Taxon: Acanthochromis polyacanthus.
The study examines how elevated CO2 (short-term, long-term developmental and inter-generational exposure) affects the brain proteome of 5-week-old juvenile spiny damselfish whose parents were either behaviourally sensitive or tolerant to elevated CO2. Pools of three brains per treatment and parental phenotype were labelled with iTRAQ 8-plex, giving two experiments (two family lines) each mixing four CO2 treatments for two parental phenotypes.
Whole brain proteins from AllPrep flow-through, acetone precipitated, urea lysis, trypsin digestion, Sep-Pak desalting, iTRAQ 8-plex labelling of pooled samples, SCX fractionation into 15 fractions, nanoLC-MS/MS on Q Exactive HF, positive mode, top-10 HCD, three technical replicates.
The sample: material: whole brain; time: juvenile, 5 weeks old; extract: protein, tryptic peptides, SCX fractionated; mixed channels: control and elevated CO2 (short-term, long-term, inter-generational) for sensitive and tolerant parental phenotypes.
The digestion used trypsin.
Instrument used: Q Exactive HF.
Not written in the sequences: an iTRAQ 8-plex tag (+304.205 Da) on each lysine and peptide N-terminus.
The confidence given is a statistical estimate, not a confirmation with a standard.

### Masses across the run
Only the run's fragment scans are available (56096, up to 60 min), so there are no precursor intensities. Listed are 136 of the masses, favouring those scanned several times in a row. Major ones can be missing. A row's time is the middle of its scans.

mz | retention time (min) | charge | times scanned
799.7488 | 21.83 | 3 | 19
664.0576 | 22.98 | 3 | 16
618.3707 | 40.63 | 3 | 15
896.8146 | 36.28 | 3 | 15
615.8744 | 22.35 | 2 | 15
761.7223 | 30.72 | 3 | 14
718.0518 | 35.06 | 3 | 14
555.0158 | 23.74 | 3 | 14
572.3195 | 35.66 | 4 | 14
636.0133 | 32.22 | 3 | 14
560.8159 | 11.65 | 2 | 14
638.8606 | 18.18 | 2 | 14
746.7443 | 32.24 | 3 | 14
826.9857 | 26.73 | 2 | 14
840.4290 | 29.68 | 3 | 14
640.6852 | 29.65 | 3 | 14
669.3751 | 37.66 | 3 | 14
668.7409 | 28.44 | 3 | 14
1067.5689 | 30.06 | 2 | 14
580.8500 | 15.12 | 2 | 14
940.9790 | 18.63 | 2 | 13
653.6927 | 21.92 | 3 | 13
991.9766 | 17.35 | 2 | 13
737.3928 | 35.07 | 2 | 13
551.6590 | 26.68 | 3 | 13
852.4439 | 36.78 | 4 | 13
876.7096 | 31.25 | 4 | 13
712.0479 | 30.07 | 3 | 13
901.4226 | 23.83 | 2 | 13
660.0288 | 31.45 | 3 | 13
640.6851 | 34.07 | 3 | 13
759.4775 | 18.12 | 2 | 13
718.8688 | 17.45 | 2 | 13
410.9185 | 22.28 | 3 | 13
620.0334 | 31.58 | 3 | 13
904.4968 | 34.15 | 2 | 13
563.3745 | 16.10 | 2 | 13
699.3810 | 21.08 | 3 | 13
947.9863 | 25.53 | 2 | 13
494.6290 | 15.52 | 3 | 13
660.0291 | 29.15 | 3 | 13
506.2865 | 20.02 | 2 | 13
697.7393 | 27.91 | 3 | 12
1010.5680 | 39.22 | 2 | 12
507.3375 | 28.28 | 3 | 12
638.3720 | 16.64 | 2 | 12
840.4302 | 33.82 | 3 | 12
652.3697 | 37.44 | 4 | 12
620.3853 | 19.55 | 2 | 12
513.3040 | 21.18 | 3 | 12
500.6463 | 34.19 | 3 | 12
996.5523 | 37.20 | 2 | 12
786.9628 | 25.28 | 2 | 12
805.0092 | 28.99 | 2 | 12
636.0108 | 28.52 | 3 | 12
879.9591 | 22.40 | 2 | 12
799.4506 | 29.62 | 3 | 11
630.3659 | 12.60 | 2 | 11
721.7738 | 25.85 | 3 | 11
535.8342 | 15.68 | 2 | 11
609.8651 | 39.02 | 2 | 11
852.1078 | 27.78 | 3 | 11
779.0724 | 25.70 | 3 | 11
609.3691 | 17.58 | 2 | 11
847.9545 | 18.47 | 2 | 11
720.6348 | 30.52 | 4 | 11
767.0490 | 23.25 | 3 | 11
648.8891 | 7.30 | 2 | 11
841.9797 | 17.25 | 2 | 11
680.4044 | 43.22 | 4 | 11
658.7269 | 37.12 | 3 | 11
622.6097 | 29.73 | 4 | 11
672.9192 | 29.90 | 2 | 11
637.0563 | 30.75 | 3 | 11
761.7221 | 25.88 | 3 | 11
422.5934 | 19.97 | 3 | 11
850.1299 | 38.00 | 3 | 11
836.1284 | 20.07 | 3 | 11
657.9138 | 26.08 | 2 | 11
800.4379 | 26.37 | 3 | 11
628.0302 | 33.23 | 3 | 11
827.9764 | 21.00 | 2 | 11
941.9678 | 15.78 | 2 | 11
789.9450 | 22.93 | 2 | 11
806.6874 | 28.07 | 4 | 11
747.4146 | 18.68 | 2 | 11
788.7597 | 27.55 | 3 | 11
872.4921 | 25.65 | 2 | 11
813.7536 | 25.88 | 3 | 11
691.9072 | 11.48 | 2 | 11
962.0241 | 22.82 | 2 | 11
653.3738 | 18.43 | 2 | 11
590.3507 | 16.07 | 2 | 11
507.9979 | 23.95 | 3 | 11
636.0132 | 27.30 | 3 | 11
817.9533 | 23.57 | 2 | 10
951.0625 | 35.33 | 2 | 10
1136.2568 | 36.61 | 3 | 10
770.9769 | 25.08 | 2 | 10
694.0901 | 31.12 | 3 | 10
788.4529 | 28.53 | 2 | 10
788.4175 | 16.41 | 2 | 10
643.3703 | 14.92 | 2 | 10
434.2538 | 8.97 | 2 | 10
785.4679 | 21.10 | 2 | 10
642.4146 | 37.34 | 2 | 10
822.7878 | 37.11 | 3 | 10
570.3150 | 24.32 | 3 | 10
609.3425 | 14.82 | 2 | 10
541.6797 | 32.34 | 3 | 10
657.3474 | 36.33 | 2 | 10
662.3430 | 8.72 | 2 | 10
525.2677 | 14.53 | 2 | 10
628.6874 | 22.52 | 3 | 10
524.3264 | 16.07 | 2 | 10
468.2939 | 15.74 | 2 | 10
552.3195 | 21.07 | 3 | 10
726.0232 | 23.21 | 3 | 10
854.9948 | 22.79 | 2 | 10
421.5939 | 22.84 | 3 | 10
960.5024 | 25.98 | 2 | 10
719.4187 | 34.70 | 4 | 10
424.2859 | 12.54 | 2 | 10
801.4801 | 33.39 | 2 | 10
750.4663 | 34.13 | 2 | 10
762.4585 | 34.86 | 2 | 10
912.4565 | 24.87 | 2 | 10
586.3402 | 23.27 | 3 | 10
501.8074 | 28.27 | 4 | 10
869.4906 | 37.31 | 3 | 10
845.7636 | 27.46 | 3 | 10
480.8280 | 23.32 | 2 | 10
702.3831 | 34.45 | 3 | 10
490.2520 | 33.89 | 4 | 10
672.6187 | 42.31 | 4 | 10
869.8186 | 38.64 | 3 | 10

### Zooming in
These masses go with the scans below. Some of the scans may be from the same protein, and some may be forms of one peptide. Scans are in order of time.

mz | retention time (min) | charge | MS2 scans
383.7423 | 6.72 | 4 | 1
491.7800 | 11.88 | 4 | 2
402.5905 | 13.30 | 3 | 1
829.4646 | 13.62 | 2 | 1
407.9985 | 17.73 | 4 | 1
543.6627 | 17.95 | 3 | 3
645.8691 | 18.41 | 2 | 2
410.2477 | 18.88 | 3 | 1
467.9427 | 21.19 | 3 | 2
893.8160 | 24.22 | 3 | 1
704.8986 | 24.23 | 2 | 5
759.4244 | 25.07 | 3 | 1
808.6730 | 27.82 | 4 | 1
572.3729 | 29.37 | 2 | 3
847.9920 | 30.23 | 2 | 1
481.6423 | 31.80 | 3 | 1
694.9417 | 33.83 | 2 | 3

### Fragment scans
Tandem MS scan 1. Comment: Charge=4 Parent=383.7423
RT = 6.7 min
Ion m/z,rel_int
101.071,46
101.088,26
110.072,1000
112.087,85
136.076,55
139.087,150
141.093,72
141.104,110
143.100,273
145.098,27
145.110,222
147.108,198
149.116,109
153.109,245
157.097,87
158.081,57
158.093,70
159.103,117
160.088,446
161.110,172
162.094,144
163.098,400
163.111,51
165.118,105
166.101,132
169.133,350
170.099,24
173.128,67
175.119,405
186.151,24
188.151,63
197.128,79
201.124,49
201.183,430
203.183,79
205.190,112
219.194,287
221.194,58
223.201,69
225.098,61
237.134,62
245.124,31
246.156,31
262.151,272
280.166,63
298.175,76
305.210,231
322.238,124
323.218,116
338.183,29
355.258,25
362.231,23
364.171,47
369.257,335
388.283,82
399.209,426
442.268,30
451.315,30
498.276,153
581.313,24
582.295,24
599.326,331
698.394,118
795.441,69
Identified fragments: 110.072 immonium H; 399.209 y3+; 175.119 y1+; 369.257 b1++; 599.326 y5+; 262.151 y2+; 305.210 cleaved tag; 498.276 y4+; 698.394 y6+; 112.087 immonium R-NH3; 298.175 int PVT; 158.093 y1-NH3+; 795.441 y7+; 280.166 int PVT-H2O; 245.124 y2-NH3+; 338.183 int TVH; 582.295 y5-NH3+; 581.313 y5-H2O+
Top candidate: KPVTVHSR [confident, 99%]
Protein: Ribosomal protein L19 (A0A3Q1FG94)

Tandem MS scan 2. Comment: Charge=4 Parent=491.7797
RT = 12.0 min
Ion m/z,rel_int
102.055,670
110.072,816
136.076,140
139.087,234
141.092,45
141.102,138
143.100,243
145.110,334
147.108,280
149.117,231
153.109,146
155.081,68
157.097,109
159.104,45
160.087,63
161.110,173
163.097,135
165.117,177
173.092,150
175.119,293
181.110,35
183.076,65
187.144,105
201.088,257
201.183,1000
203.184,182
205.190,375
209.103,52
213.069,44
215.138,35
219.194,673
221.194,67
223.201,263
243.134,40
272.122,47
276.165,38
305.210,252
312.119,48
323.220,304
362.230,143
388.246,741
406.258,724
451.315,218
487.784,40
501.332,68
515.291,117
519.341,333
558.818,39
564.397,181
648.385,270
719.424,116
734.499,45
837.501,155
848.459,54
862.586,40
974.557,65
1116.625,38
Identified fragments: 406.258 b1+; 102.055 immonium E; 519.341 b2+; 323.220 y3++; 648.385 b3+; 305.210 cleaved tag; 451.315 y1+; 719.424 b4+; 501.332 b2-H2O+
Top candidate: TLEAPSERMPPK [tentative, 55%]
Protein: Centrosomal protein 192 (A0A3Q1FUH6), if the peptide is right

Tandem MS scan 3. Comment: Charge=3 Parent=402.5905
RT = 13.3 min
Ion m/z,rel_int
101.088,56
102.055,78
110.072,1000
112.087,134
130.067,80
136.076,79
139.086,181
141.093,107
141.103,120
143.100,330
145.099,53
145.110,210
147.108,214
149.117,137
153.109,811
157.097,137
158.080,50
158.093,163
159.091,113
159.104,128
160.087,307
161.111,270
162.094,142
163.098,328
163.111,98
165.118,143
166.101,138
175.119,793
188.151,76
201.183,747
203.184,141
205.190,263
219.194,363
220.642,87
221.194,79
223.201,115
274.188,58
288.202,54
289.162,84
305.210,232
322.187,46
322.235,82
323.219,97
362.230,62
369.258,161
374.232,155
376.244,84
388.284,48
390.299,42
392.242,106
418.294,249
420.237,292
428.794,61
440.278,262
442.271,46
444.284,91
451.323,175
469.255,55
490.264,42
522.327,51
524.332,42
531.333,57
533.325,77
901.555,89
Identified fragments: 175.119 y1+; 158.093 y1-NH3+; 112.087 immonium R-NH3; 323.219 b3++; 901.555 b6-NH3+; 288.202 y2+
Top candidate: RLASSVLR [fairly confident, 90%]
Protein: Ribosomal protein L19 (A0A3Q1FG94)

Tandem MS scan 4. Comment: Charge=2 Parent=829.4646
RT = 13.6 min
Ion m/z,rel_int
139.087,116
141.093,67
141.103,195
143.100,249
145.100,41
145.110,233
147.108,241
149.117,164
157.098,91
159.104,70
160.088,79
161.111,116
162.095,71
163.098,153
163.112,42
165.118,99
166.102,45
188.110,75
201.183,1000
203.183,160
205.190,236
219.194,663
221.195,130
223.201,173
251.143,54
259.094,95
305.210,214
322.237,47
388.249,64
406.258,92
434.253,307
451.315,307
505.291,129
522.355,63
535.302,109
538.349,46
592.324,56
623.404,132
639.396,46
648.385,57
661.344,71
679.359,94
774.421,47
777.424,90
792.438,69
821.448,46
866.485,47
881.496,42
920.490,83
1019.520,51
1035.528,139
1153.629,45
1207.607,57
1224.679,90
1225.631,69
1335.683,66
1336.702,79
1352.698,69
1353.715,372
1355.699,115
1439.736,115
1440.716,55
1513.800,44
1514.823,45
Identified fragments: 451.315 y1+; 434.253 b1+; 305.210 cleaved tag; 1035.528 b7+; 623.404 y3+; 505.291 b2+; 679.359 b4+; 406.258 a1+; 1224.679 y9+; 920.490 b6+; 661.344 b4-H2O+; 792.438 b5+; 522.355 y2+; 1207.607 b9+; 592.324 b3+; 866.485 y5+; 774.421 b5-H2O+; 1153.629 y8+
Top candidate: EASSIQDTAK [confident, 99%]
Protein: Tyrosine-protein kinase (CSK, A0A3Q1H198)

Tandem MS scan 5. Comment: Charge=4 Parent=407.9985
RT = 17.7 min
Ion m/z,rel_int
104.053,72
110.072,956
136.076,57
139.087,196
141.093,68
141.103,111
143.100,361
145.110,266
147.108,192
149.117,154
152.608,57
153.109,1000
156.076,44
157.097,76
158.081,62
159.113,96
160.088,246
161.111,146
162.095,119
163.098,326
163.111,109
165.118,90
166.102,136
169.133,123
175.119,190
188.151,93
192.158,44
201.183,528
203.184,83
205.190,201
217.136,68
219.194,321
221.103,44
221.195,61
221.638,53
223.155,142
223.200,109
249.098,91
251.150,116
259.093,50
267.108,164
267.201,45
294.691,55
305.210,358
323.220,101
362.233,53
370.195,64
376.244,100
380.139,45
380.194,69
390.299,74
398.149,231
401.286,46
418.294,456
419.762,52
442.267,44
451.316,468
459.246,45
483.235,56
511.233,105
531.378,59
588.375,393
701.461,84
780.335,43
Identified fragments: 110.072 immonium H; 451.316 y1+; 418.294 b1+; 588.375 y2+; 305.210 cleaved tag; 398.149 int MEH; 511.233 int LMEH; 701.461 y3+; 390.299 a1+; 104.053 immonium M; 380.194 int EHI; 531.378 b2+; 294.691 y2++; 419.762 y4++; 380.139 int MEH-H2O
Top candidate: ILMEHIHK [confident, 99%]
Protein: Ribosomal protein L19 (A0A3Q1FG94)

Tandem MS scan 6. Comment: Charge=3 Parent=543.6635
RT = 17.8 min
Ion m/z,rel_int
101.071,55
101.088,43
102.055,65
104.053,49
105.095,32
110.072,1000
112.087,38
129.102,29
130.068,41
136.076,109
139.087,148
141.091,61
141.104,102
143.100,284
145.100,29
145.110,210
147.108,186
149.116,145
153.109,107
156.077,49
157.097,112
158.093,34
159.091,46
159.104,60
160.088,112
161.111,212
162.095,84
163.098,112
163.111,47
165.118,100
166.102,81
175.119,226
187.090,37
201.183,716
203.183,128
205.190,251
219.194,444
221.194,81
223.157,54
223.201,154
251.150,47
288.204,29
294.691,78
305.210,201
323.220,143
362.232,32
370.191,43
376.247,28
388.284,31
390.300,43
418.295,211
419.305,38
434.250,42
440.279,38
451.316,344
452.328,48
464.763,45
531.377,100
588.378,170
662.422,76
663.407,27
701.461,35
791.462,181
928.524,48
The same neutral mass as scan 5, in a different charge state and at about the same time. Recurring here: scan 5's b1+, b2+, y1+, y2+, y2++ and y3+.
Identified fragments: 110.072 immonium H; 451.316 y1+; 418.295 b1+; 305.210 cleaved tag; 791.462 b4+; 588.378 y2+; 531.377 b2+; 294.691 y2++; 662.422 b3+; 102.055 immonium E; 104.053 immonium M; 928.524 b5+; 464.763 b5++; 390.300 a1+; 701.461 y3+
Top candidate: ILMEHIHK [confident, 99%]
Protein: Ribosomal protein L19 (A0A3Q1FG94)

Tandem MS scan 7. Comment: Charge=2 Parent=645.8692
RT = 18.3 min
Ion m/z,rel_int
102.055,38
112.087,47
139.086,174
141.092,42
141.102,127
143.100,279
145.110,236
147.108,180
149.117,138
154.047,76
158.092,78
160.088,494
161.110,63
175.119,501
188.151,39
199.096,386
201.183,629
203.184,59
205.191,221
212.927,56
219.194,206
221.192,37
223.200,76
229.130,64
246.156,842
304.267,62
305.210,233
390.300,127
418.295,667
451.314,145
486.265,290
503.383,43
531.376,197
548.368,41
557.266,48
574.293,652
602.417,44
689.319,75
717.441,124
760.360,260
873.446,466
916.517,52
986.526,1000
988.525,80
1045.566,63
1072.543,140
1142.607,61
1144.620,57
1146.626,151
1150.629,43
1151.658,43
Identified fragments: 246.156 y2+; 418.295 b1+; 574.293 y5+; 175.119 y1+; 873.446 y8+; 760.360 y7+; 305.210 cleaved tag; 531.376 b2+; 390.300 a1+; 717.441 b4+; 158.092 y1-NH3+; 689.319 y6+; 229.130 y2-NH3+; 1045.566 b7+; 557.266 y5-NH3+; 112.087 immonium R-NH3; 602.417 b3+; 503.383 a2+; 102.055 immonium E
Top candidate: LLADQAEAR [confident, 99%]
Protein: Ribosomal protein L19 (A0A3Q1FG94)

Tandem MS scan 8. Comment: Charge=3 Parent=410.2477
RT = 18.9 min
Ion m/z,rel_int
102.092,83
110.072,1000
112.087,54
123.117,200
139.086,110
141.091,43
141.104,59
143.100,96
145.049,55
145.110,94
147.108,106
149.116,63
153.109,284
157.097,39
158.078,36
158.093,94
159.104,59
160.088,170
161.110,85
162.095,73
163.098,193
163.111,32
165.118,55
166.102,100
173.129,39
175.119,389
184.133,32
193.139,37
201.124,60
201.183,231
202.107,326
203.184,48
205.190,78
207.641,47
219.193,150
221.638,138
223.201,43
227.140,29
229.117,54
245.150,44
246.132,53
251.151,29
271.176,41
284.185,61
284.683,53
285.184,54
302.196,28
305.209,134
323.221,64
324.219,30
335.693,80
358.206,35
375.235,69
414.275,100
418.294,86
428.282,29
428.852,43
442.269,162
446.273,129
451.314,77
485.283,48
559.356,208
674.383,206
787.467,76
Identified fragments: 110.072 immonium H; 175.119 y1+; 559.356 y5+; 674.383 y6+; 442.269 b1+; 221.638 b1++; 446.273 y4+; 414.275 a1+; 158.093 y1-NH3+; 335.693 b3++; 787.467 y7+; 375.235 y3+; 112.087 immonium R-NH3; 271.176 y2-NH3+; 358.206 y3-NH3+
Top candidate: HLDLASLR [fairly confident, 95%]
Protein: Retinol dehydrogenase 14b (A0A3Q1GD42)

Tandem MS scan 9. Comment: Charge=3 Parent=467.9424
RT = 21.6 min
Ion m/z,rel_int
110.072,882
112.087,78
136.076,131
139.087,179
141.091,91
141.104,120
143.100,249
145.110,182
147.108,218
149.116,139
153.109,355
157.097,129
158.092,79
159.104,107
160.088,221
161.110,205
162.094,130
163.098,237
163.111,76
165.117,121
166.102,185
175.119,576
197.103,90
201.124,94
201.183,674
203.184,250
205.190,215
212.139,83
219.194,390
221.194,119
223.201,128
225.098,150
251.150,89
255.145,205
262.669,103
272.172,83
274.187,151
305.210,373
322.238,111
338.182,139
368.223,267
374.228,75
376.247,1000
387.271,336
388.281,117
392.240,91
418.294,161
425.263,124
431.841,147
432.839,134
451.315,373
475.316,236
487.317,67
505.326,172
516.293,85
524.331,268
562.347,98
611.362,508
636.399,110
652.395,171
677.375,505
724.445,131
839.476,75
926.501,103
Identified fragments: 376.247 b1+; 110.072 immonium H; 175.119 y1+; 611.362 y5+; 677.375 b4+; 305.210 cleaved tag; 387.271 y3+; 524.331 y4+; 475.316 b2+; 274.187 y2+; 338.182 int ISH; 724.445 y6+; 926.501 y8+; 262.669 y4++; 562.347 b3+; 158.092 y1-NH3+; 112.087 immonium R-NH3; 839.476 y7+
Top candidate: AVSDISHLVR selected as M+1 [confident, 99%]
Protein: Nuclear autoantigenic sperm protein (histone-binding) (A0A3Q1EW66)

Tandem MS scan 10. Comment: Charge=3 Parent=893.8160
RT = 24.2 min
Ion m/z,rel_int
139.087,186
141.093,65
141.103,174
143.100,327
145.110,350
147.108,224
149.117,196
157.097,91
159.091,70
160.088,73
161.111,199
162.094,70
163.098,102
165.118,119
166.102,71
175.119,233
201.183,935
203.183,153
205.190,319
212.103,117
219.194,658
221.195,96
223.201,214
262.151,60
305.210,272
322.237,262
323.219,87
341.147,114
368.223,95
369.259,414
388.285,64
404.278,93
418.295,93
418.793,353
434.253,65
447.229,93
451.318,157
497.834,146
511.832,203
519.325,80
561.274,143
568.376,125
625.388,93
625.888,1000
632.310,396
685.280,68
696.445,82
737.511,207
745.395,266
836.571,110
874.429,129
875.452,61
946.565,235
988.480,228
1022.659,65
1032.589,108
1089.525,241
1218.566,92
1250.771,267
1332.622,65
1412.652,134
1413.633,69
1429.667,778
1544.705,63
Identified fragments: 625.888 b5++; 1429.667 y13+; 369.259 b1++; 632.310 y6+; 418.793 b2++; 305.210 cleaved tag; 1250.771 b5+; 745.395 y7+; 1089.525 y10+; 175.119 y1+; 988.480 y9+; 737.511 b1+; 511.832 b3++; 561.274 y5+; 1412.652 y13-NH3+; 874.429 y8+; 568.376 b4++; 212.103 int PN; 341.147 int PNE; 836.571 b2+; 447.229 y4+; 1218.566 y11+; 159.091 immonium W; 685.280 int PNETNE; 1022.659 b3+; 1332.622 y12+; 1544.705 y14+; 262.151 y2+
Top candidate: KVWLDPNETNEIANANSR [confident, 99%]
Protein: Ribosomal protein L19 (A0A3Q1FG94)

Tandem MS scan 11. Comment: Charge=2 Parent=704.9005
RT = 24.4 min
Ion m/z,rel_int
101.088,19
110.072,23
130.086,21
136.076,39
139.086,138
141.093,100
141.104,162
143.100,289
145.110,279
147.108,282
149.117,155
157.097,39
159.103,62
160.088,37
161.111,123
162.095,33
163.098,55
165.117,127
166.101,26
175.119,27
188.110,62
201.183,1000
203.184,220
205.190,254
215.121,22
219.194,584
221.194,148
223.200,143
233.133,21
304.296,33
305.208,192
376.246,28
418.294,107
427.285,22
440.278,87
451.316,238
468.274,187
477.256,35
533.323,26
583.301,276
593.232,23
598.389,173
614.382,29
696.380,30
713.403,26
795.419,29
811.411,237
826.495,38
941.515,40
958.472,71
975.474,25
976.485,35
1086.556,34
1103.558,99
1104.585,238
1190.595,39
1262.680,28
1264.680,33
Identified fragments: no ion series assigned
Top candidate: unknown

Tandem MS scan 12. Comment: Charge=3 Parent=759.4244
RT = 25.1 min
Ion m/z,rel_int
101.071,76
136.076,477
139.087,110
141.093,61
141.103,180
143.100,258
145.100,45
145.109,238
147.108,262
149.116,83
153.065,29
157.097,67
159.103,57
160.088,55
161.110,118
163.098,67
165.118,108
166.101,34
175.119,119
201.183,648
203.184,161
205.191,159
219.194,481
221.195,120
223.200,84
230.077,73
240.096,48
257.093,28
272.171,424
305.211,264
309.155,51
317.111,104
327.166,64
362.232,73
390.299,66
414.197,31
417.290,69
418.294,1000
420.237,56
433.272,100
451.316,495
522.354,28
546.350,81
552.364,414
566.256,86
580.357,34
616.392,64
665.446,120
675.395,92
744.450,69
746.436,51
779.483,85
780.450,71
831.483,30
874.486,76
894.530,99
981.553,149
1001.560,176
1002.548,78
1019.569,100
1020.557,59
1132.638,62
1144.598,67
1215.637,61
Identified fragments: no ion series assigned
Top candidate: no confident match

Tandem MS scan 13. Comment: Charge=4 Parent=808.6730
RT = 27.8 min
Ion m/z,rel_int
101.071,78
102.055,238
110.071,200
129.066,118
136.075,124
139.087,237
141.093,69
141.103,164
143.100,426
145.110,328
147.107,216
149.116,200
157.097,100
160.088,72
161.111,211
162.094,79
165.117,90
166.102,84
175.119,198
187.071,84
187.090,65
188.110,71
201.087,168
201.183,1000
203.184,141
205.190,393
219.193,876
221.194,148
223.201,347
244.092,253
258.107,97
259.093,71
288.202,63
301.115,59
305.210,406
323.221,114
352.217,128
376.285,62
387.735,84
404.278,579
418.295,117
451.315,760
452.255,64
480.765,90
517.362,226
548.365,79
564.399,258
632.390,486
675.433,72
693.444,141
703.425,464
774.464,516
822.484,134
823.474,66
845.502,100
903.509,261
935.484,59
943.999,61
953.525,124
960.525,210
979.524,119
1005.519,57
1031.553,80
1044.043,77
Identified fragments: 451.315 y1+; 404.278 b1+; 774.464 b5+; 632.390 b3+; 703.425 b4+; 305.210 cleaved tag; 903.509 b6+; 564.399 y2+; 244.092 int GAD; 102.055 immonium E; 517.362 b2+; 960.525 b7+; 693.444 y3+; 822.484 y4+; 953.525 y5+; 979.524 y11++; 258.107 int DAA; 1031.553 b8+; 675.433 y3-H2O+; 376.285 a1+; 943.999 y10++; 935.484 y10-NH3++; 301.115 int GADG
Top candidate: VIDAAEGADGAAEEKNEMEELK [confident, 99%]
Protein: Nuclear autoantigenic sperm protein (histone-binding) (A0A3Q1EW66)

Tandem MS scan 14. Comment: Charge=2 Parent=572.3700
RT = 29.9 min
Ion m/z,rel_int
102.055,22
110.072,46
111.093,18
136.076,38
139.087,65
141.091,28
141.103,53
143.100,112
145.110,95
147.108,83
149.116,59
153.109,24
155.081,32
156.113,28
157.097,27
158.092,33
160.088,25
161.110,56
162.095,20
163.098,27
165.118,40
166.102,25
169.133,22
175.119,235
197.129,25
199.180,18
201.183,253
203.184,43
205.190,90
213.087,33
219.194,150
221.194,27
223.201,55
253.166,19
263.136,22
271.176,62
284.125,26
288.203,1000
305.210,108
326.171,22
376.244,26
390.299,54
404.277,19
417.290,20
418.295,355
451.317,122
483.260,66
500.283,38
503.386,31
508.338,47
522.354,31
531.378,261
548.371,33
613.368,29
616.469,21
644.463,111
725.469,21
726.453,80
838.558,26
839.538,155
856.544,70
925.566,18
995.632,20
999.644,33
Identified fragments: 288.203 y2+; 418.295 b1+; 531.378 b2+; 175.119 y1+; 644.463 b3+; 305.210 cleaved tag; 726.453 y6+; 856.544 b5+; 483.260 y4-NH3+; 271.176 y2-NH3+; 390.299 a1+; 500.283 y4+; 158.092 y1-NH3+; 213.087 int PD; 503.386 a2+; 613.368 y5+; 326.171 int LPD; 616.469 a3+
Top candidate: LLLPDIR [fairly confident, 85%]; LLLPDLR [doubtful, 10%]
The I/L forms fit the peaks equally well.
Protein: Nuclear autoantigenic sperm protein (histone-binding) (A0A3Q1EW66)

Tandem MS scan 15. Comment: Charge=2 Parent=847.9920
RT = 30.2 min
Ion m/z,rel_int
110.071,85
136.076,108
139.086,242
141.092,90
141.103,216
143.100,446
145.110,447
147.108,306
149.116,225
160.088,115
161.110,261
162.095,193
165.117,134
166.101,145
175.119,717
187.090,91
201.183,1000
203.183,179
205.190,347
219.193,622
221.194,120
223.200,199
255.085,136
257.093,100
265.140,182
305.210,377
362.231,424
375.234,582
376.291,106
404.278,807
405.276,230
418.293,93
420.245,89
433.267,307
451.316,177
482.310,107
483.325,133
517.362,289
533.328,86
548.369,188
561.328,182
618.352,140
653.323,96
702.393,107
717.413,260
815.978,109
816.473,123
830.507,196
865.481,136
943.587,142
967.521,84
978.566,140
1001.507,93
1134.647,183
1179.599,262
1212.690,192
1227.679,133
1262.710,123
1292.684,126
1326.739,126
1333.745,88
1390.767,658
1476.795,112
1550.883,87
Identified fragments: 175.119 y1+; 375.234 y3+; 362.231 b1+; 305.210 cleaved tag; 433.267 b2+; 717.413 b5+; 405.276 a2+; 830.507 b6+; 1134.647 y10+; 561.328 b3+; 943.587 b7+; 618.352 b4+; 978.566 y8+; 865.481 y7+; 1262.710 y11+; 136.076 immonium Y; 653.323 y5+; 1333.745 y12+; 533.328 a3+
Top candidate: GAQGVILVYDVTR [confident, 99%]
Protein: small monomeric GTPase (A0A3Q1G815)

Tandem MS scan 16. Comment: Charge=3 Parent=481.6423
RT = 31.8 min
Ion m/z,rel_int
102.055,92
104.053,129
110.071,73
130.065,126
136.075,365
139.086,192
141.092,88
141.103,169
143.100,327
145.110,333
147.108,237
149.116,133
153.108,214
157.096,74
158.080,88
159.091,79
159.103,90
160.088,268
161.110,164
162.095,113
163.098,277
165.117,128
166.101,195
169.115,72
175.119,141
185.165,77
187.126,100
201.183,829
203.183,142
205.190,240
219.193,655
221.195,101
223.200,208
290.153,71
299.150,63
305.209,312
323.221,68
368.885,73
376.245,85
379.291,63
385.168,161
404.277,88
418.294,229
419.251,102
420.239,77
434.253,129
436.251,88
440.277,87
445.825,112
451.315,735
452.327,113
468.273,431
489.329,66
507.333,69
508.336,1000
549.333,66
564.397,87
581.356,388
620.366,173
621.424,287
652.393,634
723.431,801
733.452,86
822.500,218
Identified fragments: 508.336 y2+; 723.431 b4+; 451.315 y1+; 652.393 b3+; 468.273 b1+; 581.356 b2+; 136.075 immonium Y; 305.209 cleaved tag; 621.424 y3+; 822.500 b5+; 440.277 a1+
Top candidate: YLAAVLGK [confident, 99%]
Protein: Adenylate cyclase activating polypeptide 1 (A0A3Q1FDB3)

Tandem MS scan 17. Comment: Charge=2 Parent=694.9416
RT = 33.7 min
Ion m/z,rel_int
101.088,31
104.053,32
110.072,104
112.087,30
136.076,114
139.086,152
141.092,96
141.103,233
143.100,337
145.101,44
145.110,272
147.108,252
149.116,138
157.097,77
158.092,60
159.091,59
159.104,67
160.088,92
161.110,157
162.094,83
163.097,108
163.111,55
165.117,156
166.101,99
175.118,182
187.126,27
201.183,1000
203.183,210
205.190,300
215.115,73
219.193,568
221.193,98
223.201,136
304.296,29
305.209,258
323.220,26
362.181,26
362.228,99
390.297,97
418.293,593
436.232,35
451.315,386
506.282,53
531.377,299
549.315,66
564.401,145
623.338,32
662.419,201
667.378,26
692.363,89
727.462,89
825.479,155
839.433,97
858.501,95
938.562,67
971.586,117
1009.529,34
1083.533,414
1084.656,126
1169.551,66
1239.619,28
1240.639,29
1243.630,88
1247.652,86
Identified fragments: no ion series assigned
Top candidate: unidentified

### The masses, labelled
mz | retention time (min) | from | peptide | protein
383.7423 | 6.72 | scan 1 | KPVTVHSR | Ribosomal protein L19 (A0A3Q1FG94)
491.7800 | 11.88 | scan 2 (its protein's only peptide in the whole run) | TLEAPSERMPPK (uncertain) | Centrosomal protein 192 (A0A3Q1FUH6), if the peptide is right (rests on one peptide)
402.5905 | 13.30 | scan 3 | RLASSVLR | Ribosomal protein L19 (A0A3Q1FG94)
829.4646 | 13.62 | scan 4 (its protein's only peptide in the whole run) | EASSIQDTAK | CSK (rests on one peptide)
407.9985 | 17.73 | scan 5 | ILMEHIHK | Ribosomal protein L19 (A0A3Q1FG94)
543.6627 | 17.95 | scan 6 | ILMEHIHK | Ribosomal protein L19 (A0A3Q1FG94)
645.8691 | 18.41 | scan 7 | LLADQAEAR | Ribosomal protein L19 (A0A3Q1FG94)
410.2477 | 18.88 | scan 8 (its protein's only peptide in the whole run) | HLDLASLR | Retinol dehydrogenase 14b (A0A3Q1GD42) (rests on one peptide)
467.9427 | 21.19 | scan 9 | AVSDISHLVR selected as M+1 | Nuclear autoantigenic sperm protein (histone-binding) (A0A3Q1EW66)
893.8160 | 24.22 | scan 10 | KVWLDPNETNEIANANSR | Ribosomal protein L19 (A0A3Q1FG94)
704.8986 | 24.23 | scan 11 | unknown | -
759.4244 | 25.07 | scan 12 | unknown | -
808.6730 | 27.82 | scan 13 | VIDAAEGADGAAEEKNEMEELK | Nuclear autoantigenic sperm protein (histone-binding) (A0A3Q1EW66)
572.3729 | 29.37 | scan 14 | LLLPDIR | Nuclear autoantigenic sperm protein (histone-binding) (A0A3Q1EW66)
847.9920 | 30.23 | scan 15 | GAQGVILVYDVTR | small monomeric GTPase (A0A3Q1G815)
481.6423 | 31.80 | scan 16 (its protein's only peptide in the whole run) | YLAAVLGK | Adenylate cyclase activating polypeptide 1 (A0A3Q1FDB3) (rests on one peptide)
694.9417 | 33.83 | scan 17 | unknown | -

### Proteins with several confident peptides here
- Scans 1, 3, 5, 6, 7 and 10: 5 peptides of Ribosomal protein L19 (A0A3Q1FG94). These scans cover residues 9-16, 21-38, 53-60, 137-144 and 154-162 of its 197 residues.
- Scans 9, 13 and 14: 3 peptides of Nuclear autoantigenic sperm protein (histone-binding) (A0A3Q1EW66). These scans cover residues 280-308 and 353-362 of its 434 residues.